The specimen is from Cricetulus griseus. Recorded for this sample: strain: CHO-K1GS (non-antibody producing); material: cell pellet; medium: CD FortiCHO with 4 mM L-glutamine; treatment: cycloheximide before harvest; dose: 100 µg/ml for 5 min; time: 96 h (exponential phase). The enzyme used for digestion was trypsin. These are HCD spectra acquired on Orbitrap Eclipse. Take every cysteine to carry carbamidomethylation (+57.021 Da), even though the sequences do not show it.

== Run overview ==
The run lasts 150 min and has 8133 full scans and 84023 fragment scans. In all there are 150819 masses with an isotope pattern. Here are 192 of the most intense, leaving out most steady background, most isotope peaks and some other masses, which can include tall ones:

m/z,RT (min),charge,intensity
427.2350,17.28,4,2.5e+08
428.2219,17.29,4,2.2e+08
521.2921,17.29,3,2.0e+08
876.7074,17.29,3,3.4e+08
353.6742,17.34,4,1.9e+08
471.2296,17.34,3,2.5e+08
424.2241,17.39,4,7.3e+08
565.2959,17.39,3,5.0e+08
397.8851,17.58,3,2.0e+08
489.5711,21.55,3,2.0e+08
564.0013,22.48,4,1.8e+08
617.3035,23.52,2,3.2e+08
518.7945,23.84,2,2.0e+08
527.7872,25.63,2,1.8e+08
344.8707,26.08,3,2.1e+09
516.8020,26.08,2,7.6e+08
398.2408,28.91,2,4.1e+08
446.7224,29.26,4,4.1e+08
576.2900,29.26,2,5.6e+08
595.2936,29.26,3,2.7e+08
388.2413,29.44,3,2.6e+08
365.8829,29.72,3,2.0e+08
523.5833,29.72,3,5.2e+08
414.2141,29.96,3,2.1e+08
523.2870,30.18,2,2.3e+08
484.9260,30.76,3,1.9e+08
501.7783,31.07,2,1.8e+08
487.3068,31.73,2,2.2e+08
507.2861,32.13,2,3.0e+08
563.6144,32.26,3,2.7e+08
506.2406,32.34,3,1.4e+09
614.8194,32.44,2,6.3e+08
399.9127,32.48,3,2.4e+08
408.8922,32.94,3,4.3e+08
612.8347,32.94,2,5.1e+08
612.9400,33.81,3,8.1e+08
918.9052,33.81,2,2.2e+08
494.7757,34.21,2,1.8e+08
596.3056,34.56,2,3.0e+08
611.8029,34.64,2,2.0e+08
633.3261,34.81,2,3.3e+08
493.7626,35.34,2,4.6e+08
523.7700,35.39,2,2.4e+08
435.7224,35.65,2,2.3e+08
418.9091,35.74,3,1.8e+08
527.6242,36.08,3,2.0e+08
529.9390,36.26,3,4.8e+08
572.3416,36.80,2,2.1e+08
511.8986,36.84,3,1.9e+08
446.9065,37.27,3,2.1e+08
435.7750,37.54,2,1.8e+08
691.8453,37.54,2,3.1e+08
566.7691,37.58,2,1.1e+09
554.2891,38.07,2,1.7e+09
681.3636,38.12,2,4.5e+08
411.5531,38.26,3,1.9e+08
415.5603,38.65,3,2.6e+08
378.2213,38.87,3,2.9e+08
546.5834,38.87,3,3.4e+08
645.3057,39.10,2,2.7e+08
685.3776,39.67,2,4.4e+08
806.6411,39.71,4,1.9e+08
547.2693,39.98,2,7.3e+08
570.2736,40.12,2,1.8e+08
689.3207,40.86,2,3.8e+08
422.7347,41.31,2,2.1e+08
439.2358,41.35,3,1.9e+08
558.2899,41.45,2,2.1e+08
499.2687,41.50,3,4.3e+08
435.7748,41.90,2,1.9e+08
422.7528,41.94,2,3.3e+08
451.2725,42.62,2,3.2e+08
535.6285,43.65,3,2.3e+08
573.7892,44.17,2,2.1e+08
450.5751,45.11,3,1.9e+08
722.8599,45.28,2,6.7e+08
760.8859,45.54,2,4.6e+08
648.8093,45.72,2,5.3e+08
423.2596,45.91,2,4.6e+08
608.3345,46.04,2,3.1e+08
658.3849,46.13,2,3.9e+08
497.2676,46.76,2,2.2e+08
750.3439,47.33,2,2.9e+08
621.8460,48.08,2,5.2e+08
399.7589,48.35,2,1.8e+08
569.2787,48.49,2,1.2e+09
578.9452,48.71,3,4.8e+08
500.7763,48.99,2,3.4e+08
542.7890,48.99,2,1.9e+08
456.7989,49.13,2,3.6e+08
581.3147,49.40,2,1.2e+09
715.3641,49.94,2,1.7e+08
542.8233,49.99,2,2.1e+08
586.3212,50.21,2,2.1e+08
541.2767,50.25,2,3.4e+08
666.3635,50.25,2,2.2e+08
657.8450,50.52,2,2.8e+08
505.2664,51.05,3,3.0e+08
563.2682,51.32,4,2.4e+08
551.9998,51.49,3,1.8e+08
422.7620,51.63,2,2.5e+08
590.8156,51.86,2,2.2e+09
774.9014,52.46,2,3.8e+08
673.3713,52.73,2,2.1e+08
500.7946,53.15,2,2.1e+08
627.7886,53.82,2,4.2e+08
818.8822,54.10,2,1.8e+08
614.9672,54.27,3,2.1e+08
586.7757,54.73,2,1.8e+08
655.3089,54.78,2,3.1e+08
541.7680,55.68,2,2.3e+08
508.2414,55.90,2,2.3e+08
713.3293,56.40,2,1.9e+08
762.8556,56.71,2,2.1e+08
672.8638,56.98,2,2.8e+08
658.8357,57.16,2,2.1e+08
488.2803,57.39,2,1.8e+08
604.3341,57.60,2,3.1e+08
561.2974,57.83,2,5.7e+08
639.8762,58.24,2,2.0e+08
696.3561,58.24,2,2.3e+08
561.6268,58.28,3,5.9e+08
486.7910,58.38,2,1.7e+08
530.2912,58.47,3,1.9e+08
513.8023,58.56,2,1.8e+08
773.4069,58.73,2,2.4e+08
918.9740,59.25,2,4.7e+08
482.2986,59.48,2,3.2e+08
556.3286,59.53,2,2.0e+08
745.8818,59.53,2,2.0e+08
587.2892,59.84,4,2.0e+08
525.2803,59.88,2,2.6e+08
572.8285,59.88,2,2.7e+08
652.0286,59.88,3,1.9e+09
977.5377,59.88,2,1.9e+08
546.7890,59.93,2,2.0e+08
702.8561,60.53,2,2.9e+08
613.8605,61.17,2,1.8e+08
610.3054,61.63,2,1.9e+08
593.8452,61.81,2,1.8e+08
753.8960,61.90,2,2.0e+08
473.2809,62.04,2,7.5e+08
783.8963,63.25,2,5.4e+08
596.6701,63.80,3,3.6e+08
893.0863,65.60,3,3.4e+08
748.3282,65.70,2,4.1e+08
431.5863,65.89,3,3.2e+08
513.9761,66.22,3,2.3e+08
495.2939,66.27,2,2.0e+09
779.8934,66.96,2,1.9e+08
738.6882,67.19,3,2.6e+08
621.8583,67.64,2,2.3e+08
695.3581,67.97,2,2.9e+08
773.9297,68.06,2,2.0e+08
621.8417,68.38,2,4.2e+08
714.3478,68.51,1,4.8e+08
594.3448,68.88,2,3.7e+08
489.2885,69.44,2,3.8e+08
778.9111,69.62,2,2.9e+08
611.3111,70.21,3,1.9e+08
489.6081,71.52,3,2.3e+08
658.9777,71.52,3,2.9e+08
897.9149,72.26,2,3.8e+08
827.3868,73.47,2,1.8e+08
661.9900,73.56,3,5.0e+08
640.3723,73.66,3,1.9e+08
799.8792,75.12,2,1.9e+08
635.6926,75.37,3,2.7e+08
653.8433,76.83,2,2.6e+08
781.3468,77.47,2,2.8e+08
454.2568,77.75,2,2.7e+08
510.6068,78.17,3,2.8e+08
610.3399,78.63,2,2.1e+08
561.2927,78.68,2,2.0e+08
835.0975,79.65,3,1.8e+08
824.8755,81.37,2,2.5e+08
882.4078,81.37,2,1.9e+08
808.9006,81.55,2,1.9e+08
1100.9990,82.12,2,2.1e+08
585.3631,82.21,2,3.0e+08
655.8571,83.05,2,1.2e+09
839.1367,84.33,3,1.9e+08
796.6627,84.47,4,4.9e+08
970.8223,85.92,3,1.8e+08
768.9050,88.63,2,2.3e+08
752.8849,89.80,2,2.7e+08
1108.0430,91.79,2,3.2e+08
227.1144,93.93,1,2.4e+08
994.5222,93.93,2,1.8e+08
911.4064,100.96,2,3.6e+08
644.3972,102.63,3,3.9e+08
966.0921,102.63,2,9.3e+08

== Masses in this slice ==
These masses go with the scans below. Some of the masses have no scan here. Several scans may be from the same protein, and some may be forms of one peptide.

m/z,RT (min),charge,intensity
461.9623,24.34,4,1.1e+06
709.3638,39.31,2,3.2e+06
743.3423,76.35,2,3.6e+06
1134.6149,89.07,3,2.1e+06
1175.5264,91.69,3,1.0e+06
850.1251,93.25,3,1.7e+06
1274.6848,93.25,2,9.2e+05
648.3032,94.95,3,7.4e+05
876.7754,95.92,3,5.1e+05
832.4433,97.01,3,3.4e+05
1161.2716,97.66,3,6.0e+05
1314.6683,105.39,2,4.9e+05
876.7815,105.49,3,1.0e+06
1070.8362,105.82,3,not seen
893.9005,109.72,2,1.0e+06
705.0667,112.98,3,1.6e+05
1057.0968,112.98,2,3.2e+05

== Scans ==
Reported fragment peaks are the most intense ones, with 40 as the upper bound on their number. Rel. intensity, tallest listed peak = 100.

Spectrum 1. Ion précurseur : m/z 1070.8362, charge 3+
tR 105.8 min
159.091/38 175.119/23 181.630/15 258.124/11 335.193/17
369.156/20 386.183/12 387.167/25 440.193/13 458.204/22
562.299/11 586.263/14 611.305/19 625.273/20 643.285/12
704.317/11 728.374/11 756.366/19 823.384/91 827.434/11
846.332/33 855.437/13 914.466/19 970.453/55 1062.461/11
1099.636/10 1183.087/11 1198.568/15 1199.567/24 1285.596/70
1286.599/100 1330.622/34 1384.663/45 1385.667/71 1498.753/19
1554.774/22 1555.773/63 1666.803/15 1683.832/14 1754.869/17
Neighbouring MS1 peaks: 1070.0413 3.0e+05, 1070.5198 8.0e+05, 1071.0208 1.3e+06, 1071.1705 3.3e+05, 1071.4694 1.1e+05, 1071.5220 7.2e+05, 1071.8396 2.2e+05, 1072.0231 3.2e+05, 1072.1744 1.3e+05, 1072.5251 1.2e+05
Peptide matches:
1. FGYSEFDPPGPNVATTTVSDDVSMTFITSK, probability 60%
Peak annotations:
mz,ion
335.19,y3
827.43,y7
914.47,y8
1330.62,y12
1183.09,y23^2
846.33,b7
Likely also present: EAWAQGLVSEVFPDSTFEK [z=2] - b3 387.17, b4 458.20, b5 586.26, y5 611.31, b6 643.29, b7 756.37, y7 823.38, b8 855.44, y8 970.45, y10 1198.57, y11 1285.60, y12 1384.66, y14 1554.77

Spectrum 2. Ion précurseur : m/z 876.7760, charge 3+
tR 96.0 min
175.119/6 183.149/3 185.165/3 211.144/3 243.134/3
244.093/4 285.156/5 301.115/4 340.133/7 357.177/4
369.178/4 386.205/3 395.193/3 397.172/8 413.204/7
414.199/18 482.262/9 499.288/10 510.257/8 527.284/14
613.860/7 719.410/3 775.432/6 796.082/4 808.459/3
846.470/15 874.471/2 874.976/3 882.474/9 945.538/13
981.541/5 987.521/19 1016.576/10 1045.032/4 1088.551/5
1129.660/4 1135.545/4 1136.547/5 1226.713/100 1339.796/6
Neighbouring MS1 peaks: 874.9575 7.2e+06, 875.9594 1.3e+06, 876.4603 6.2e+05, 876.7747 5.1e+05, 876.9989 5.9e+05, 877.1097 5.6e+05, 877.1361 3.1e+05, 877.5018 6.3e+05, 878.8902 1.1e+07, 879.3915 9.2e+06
Peptide matches: none found

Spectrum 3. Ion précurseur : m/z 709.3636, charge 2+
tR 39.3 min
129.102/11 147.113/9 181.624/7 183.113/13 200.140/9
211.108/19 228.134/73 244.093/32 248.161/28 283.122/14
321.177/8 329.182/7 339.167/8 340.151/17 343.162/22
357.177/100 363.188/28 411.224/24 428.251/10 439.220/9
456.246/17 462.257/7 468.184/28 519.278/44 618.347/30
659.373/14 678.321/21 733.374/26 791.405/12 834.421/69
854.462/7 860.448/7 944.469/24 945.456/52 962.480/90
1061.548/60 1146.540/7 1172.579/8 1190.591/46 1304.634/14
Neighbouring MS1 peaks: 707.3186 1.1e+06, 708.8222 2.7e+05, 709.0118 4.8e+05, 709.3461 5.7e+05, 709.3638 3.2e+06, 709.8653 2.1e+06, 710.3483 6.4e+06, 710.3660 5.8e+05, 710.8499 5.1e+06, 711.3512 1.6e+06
Peptide matches:
1. INEVQTDVGVDTK, probability 99%
Peak annotations:
mz,ion
147.11,y1
248.16,y2
363.19,y3
462.26,y4
519.28,y5
618.35,y6
733.37,y7
834.42,y8
962.48,y9
1061.55,y10
1190.59,y11
1304.63,y12
228.13,b2
357.18,b3
456.25,b4
129.10,y1-18
944.47,y9-18
945.46,y9-17
1172.58,y11-18
211.11,b2-17
339.17,b3-18
340.15,b3-17
439.22,b4-17
200.14,a2
329.18,a3
428.25,a4
244.09,int. NE
343.16,int. NEV

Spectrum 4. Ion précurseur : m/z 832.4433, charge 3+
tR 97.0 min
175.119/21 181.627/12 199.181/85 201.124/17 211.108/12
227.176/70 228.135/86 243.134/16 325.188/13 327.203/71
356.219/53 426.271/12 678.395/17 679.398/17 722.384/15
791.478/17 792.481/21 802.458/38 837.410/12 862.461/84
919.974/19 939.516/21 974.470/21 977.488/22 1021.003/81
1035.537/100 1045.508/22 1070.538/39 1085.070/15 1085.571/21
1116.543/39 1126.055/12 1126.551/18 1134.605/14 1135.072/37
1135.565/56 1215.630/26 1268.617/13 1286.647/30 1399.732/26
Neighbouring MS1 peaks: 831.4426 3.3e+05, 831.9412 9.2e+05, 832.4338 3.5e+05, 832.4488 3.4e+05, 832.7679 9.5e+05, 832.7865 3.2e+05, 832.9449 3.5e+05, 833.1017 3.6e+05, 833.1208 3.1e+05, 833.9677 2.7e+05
Peptide matches: unidentified
A peptide near this m/z would explain some peaks: LLEVSDDPQVLAVAAHDVGEYVR [z=3] - y1 175.12, b2 227.18, b3 356.22, y6 722.38, y7 837.41, y8 974.47, y9 1045.51, y10 1116.54, y12 1286.65, y13 1399.73

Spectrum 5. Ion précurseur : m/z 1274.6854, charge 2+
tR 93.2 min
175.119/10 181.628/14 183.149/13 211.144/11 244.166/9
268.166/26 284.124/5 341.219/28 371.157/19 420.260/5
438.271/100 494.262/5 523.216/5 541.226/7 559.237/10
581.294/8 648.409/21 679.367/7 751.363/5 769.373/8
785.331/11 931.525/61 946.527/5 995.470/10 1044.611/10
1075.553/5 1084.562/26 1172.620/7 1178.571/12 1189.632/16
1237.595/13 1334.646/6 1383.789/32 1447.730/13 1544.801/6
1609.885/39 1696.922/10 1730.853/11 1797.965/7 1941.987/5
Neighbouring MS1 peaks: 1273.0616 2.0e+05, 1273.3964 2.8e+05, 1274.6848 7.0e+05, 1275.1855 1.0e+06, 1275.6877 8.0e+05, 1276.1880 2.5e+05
Peptide matches:
1. GIPLPTGDTSPEPELLPGEPLPPPK, probability 99%
Peak annotations:
mz,ion
244.17,y2
341.22,y3
438.27,y4
648.41,y6
931.53,y9
1044.61,y10
1383.79,y13
1609.89,y15
1696.92,y16
1797.97,y17
1084.56,y21^2
1189.63,y23^2
268.17,b3
420.26,y4-18
1075.55,y21-18^2
183.15,int. IP-28
211.14,int. IP
284.12,int. PGE
371.16,int. PTGD
494.26,int. PGEPL
559.24,int. PTGDTS
581.29,int. PLPTGD
679.37,int. PEPELL

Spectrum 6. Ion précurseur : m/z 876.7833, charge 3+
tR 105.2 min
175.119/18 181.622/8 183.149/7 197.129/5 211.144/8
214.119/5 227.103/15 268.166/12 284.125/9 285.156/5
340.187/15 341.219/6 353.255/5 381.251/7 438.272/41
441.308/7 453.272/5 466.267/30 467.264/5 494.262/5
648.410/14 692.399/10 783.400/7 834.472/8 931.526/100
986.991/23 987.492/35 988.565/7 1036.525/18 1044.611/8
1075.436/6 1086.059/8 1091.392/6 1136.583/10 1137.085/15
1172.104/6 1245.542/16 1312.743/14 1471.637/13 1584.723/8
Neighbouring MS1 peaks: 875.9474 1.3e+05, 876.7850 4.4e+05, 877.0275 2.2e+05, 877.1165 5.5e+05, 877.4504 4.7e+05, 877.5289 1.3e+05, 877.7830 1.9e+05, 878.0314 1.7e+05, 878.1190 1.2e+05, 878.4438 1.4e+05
Compared with scan 5, the neutral mass is about 79.97 Da heavier. Shared peaks include scan 5's b3, y3, y4, y6, y9 and y10.
Peptide matches:
1. GIPLPTGDTS(ph)PEPELLPGEPLPPPK, probability 80%
2. GIPLPTGDT(ph)SPEPELLPGEPLPPPK, probability 5%
Peak annotations, assuming the first:
mz,ion
341.22,y3
438.27,y4
648.41,y6
834.47,y8
931.53,y9
466.27,y9^2
1044.61,y10
692.40,y13^2
268.17,b3
381.25,b4
1245.54,b12
1471.64,b14
1584.72,b15
353.26,a4
183.15,int. IP-28
211.14,int. IP
227.10,int. PE
284.13,int. PGE
340.19,int. PEL
453.27,int. PELL
494.26,int. PGEPL

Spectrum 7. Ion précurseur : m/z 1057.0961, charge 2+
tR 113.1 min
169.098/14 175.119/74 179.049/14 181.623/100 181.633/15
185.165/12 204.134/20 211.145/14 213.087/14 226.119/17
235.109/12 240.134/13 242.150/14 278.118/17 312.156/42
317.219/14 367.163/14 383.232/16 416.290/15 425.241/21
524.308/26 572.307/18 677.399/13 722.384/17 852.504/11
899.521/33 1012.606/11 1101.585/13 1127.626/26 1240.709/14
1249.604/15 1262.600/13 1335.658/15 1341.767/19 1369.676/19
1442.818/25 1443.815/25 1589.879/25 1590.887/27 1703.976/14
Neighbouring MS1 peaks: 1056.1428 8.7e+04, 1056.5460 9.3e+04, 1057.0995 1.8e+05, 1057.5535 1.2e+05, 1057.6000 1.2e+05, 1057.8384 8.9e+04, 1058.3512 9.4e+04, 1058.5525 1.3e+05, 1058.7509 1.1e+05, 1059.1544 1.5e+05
Peptide matches:
1. VPDVLFTTIDLPTDAVVIGK, probability 98%
Peak annotations:
mz,ion
204.13,y2
317.22,y3
416.29,y4
899.52,y9
1012.61,y10
1127.63,y11
1240.71,y12
1341.77,y13
1442.82,y14
1589.88,y15
312.16,b3
524.31,b5
1101.59,b10
425.24,int. PDVL
572.31,int. PDVLF
1443.82,y14 M+1
1590.89,y15 M+1

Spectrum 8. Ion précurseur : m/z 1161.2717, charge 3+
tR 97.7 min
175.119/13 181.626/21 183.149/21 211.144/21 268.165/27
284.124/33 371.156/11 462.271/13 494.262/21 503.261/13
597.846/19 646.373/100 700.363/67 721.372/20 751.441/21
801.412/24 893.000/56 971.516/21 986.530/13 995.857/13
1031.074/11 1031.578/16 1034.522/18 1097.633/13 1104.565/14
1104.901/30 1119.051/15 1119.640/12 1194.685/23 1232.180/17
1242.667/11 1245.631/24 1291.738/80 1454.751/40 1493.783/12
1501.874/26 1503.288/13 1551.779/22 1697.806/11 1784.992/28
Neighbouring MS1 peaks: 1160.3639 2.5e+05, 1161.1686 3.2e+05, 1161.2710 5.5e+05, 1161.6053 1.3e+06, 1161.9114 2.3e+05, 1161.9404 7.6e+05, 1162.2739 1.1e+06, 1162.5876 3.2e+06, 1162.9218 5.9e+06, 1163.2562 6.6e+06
Peptide matches:
1. GIPLPTGDTS(ph)PEPELLPGEPLPPPKEVINGNVK, probability 50%
Peak annotations:
mz,ion
1097.63,y10
1194.69,y11
597.85,y11^2
1291.74,y12
646.37,y12^2
1501.87,y14
751.44,y14^2
1784.99,y17
893.00,y17^2
1232.18,y23^2
1104.57,y31^3
268.17,b3
1697.81,b16
183.15,int. IP-28
211.14,int. IP
284.12,int. PGE
371.16,int. PTGD
494.26,int. PGEPL
1104.90,y31^3 M+1

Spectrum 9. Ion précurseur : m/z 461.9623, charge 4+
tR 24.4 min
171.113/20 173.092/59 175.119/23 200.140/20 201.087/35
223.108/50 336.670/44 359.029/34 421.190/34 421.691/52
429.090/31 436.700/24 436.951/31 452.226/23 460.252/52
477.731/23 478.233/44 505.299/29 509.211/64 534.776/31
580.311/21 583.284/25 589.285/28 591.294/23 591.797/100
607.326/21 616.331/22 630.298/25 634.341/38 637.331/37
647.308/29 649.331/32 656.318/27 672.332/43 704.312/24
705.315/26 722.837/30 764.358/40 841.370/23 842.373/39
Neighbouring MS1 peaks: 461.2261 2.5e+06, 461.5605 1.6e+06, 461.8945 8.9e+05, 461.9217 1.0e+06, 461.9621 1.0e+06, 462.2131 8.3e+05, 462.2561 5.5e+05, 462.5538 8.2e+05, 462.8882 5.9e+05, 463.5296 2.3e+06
Peptide matches:
1. TPSDGSYEQHISHMQK, probability 60%
Peak annotations:
mz,ion
630.30,y5
722.84,y12^2
436.70,y15^4
171.11,a2
436.95,y15^4 M+1
Likely also present: AENLLHDHYGGR [z=3] - y1 175.12, b2 201.09, y4 452.23, y5 589.29, y6 704.31, y7 841.37

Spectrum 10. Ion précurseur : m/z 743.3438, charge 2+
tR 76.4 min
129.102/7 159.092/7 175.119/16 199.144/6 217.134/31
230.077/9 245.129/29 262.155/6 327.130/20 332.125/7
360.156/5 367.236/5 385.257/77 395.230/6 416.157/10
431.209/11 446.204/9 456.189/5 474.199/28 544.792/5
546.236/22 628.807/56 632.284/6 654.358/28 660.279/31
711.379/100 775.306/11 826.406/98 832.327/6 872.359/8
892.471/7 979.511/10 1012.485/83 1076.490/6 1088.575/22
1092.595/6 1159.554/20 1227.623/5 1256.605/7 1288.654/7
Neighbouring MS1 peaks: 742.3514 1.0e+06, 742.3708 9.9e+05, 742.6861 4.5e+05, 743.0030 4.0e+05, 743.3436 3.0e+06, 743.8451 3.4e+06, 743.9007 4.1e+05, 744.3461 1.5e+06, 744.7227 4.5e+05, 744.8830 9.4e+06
Peptide matches:
1. GGDPFWDGPGDPIR, probability 99%
Peak annotations:
mz,ion
175.12,y1
385.26,y3
654.36,y6
711.38,y7
826.41,y8
1012.49,y9
1159.55,y10
1256.61,y11
628.81,y11^2
230.08,b3
327.13,b4
474.20,b5
660.28,b6
775.31,b7
832.33,b8
456.19,b5-18
446.20,a5
632.28,a6
217.13,int. PF-28
245.13,int. PF
360.16,int. DPF
431.21,int. PFW
546.24,int. DPFW
159.09,Imm-W

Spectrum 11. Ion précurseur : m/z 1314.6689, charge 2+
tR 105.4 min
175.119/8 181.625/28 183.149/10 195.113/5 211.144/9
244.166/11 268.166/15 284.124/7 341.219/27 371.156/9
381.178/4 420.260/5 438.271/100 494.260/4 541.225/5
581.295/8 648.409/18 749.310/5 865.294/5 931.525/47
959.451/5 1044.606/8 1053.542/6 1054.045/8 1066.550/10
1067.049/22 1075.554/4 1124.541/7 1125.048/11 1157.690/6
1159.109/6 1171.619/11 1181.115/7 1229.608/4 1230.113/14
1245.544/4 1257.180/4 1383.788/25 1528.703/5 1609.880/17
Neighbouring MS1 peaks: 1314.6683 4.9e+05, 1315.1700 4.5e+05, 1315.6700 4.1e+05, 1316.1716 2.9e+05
Relative to scan 5, this peptide measures about 79.97 Da heavier. The peaks in common include scan 5's y2, y3, y4, y6, y9, y10, y13 and y15. Shifted by that mass, divided by the ion's charge: that scan's y21^2 to 1124.54, y23^2 to 1229.61.
Peptide matches:
1. GIPLPTGDTS(ph)PEPELLPGEPLPPPK, probability 85%
2. GIPLPTGDT(ph)SPEPELLPGEPLPPPK, probability 5%
3. GIPLPT(ph)GDTSPEPELLPGEPLPPPK, probability 5%
Peak annotations, assuming the first:
mz,ion
244.17,y2
341.22,y3
438.27,y4
648.41,y6
931.53,y9
1044.61,y10
1157.69,y11
1383.79,y13
1609.88,y15
1124.54,y21^2
1229.61,y23^2
268.17,b3
1245.54,b12
420.26,y4-18
1075.55,y21-98^2
183.15,int. IP-28
195.11,int. PP
211.14,int. IP
284.12,int. PGE
371.16,int. PTGD
381.18,int. PGEP
494.26,int. PGEPL
581.30,int. PLPTGD
1125.05,y21^2 M+1

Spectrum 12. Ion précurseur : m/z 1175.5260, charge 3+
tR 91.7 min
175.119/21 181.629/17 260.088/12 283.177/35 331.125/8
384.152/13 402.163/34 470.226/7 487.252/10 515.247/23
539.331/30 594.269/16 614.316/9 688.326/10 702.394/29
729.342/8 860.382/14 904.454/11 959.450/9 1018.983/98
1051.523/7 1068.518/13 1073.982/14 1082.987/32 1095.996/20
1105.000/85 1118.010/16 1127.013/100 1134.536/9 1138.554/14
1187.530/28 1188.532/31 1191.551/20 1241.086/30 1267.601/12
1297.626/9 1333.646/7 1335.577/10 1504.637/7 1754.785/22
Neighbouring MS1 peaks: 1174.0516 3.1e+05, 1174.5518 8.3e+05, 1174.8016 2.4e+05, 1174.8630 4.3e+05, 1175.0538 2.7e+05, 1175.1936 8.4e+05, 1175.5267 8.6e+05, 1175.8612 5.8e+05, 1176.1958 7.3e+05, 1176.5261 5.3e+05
Peptide matches:
1. LIPLDEECSMDEAPYVETLEPGGSGGSPDGAGGSK picked at isotope +3, probability 60%
Peak annotations:
mz,ion
688.33,y8
1187.53,y15
594.27,y15^2
1188.53,b10

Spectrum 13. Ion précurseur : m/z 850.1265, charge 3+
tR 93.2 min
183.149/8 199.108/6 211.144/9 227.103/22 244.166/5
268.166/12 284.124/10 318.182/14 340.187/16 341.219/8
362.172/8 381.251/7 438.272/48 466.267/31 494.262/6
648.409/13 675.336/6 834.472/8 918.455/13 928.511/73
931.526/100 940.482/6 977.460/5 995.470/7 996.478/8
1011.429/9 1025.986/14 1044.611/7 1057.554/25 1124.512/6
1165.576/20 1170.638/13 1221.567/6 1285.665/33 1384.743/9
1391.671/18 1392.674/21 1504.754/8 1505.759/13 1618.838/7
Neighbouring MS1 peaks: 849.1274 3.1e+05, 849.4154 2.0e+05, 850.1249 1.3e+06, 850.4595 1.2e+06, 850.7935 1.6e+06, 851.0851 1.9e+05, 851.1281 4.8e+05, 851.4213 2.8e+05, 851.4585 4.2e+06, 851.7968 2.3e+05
Same neutral mass as scan 5, at another charge and at about the same time. Shared peaks include that scan's b3, y2, y3, y4, y6, y9 and y10.
Peptide matches:
1. GIPLPTGDTSPEPELLPGEPLPPPK, probability 90%
Peak annotations:
mz,ion
244.17,y2
341.22,y3
438.27,y4
648.41,y6
834.47,y8
931.53,y9
466.27,y9^2
1044.61,y10
268.17,b3
381.25,b4
1165.58,b12
1391.67,b14
1504.75,b15
183.15,int. IP-28
199.11,int. PT
211.14,int. IP
227.10,int. PE
284.12,int. PGE
340.19,int. PEL
494.26,int. PGEPL
1392.67,b14 M+1
1505.76,b15 M+1

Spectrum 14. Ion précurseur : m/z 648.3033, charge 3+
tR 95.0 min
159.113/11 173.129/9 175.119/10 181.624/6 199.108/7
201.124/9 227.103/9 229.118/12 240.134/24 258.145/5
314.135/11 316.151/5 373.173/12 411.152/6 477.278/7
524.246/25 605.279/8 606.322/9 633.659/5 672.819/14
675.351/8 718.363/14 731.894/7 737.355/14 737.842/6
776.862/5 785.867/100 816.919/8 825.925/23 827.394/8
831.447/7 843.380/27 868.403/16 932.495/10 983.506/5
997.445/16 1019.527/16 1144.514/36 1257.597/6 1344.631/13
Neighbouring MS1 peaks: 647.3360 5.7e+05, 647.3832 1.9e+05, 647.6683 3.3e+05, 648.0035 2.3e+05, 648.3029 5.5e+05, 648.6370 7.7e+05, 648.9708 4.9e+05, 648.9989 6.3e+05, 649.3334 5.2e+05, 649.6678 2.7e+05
Peptide matches:
1. GSLDPESIFEMMESSKR, probability 99%
Peak annotations:
mz,ion
175.12,y1
477.28,y4
606.32,y5
737.36,y6
868.40,y7
997.45,y8
1144.51,y9
1257.60,y10
1344.63,y11
672.82,y11^2
785.87,y13^2
843.38,y14^2
258.15,b3
373.17,b4
776.86,y13-18^2
240.13,b3-18
173.13,int. SL-28
199.11,int. PE-28
201.12,int. SL
227.10,int. PE
229.12,int. LD
314.14,int. PES
316.15,int. SLD
Likely also present: LQNELDNVSTLLEEAEK [z=3] - y5 605.28, y6 718.36, b7 827.39, y7 831.45, y8 932.50, y9 1019.53

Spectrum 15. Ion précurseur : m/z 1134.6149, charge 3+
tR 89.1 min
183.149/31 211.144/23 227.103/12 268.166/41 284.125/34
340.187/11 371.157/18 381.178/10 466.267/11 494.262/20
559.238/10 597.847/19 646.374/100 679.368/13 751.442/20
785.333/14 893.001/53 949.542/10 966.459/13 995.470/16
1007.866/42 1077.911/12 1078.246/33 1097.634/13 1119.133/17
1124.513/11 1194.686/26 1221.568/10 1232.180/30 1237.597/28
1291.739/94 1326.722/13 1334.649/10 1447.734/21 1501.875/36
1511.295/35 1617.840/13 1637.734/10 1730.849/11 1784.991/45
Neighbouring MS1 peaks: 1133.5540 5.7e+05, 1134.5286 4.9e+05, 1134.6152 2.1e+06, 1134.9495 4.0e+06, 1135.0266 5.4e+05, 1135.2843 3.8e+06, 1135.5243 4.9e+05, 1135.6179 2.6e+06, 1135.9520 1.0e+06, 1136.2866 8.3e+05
Compared with scan 13, this peptide measures about 853.47 Da heavier. The peaks in common include scan 13's b3. Moved by the same mass: that scan's y2 to 1097.63 (y10 here), y3 to 1194.69 (y11 here), y4 to 1291.74 (y12 here), y6 to 1501.88 (y14 here), y9 to 1784.99 (y17 here).
Peptide matches:
1. GIPLPTGDTSPEPELLPGEPLPPPKEVINGNVK, probability 90%
Peak annotations:
mz,ion
1097.63,y10
1194.69,y11
597.85,y11^2
1291.74,y12
646.37,y12^2
1501.88,y14
751.44,y14^2
1784.99,y17
893.00,y17^2
949.54,y18^2
1119.13,y21^2
1232.18,y23^2
1511.30,y29^2
1077.91,y31^3
268.17,b3
1617.84,b16
183.15,int. IP-28
211.14,int. IP
227.10,int. PE
284.13,int. PGE
340.19,int. PEL
371.16,int. PTGD
381.18,int. PGEP
466.27,int. PLPTG
494.26,int. PGEPL
559.24,int. PTGDTS
679.37,int. PEPELL
1078.25,y31^3 M+1

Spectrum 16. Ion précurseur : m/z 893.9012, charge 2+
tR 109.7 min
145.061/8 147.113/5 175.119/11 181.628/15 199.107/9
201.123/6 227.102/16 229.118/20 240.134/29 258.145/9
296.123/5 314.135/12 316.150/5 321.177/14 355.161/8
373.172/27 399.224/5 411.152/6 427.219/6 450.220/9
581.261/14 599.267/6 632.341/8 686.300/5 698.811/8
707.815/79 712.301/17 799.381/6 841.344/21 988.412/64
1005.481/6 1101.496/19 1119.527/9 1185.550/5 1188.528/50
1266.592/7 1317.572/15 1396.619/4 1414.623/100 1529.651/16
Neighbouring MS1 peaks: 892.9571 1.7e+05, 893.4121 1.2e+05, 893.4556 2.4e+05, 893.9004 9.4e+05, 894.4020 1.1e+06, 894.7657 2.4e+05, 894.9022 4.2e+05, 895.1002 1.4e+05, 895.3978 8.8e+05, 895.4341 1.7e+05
Relative to scan 14, the neutral mass is about 156.10 Da lighter. Recurring here: that scan's b3 and b4. Moved by the same mass: scan 14's y4 to 321.18 (y3 here), y5 to 450.22 (y4 here), y6 to 581.26 (y5 here), y7 to 712.30 (y6 here), y8 to 841.34 (y7 here).
Peptide matches:
1. GSLDPESIFEMMESSK, probability 99%
Peak annotations:
mz,ion
147.11,y1
321.18,y3
450.22,y4
581.26,y5
712.30,y6
841.34,y7
988.41,y8
1101.50,y9
1188.53,y10
1317.57,y11
1414.62,y12
707.82,y12^2
1529.65,y13
145.06,b2
258.15,b3
373.17,b4
599.27,b6
686.30,b7
799.38,b8
1396.62,y12-18
698.81,y12-18^2
240.13,b3-18
355.16,b4-18
199.11,int. PE-28
201.12,int. SL
227.10,int. PE
229.12,int. LD
296.12,int. PES-18
314.14,int. PES
316.15,int. SLD
427.22,int. PESI

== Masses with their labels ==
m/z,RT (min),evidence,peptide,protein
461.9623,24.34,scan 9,TPSDGSYEQHISHMQK (uncertain),"C2cd5, if the peptide is right"
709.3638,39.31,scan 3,INEVQTDVGVDTK,Twf1
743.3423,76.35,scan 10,GGDPFWDGPGDPIR,Serine/threonine-protein phosphatase 1 regulatory subunit 10 (G3HQQ7)
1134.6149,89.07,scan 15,GIPLPTGDTSPEPELLPGEPLPPPKEVINGNVK,Eif3g
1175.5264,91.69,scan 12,LIPLDEECSMDEAPYVETLEPGGSGGSPDGAGGSK picked at isotope +3 (uncertain),"Serine/threonine-protein phosphatase 1 regulatory subunit 10 (G3HQQ7), if the peptide is right"
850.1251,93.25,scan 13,GIPLPTGDTSPEPELLPGEPLPPPK,Eif3g
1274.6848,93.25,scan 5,GIPLPTGDTSPEPELLPGEPLPPPK,Eif3g
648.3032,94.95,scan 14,GSLDPESIFEMMESSKR,Exosc7
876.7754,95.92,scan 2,unlabelled,-
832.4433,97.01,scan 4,unlabelled,-
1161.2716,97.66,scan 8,GIPLPTGDTS(ph)PEPELLPGEPLPPPKEVINGNVK (uncertain),"Eif3g, if the peptide is right"
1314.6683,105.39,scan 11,GIPLPTGDTS(ph)PEPELLPGEPLPPPK (site uncertain),Eif3g
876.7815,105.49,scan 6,GIPLPTGDTS(ph)PEPELLPGEPLPPPK (site uncertain),Eif3g
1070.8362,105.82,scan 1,FGYSEFDPPGPNVATTTVSDDVSMTFITSK (uncertain),"Eif3g, if the peptide is right"
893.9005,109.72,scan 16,GSLDPESIFEMMESSK,Exosc7
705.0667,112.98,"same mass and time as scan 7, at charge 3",VPDVLFTTIDLPTDAVVIGK,C2cd5
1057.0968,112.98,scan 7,VPDVLFTTIDLPTDAVVIGK,C2cd5

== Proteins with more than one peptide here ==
- Scans 5, 6, 11, 13 and 15: 2 peptides of Eukaryotic translation initiation factor 3 subunit G (Eif3g, G3H6E1). These scans cover residues 33-65 of its 320 residues. Scans 1 and 8 may belong here too.
- Scans 14 and 16: 2 peptides of Exosome component 7 (Exosc7, A0A8C2L9W9). These scans cover residues 245-261 of its 291 residues.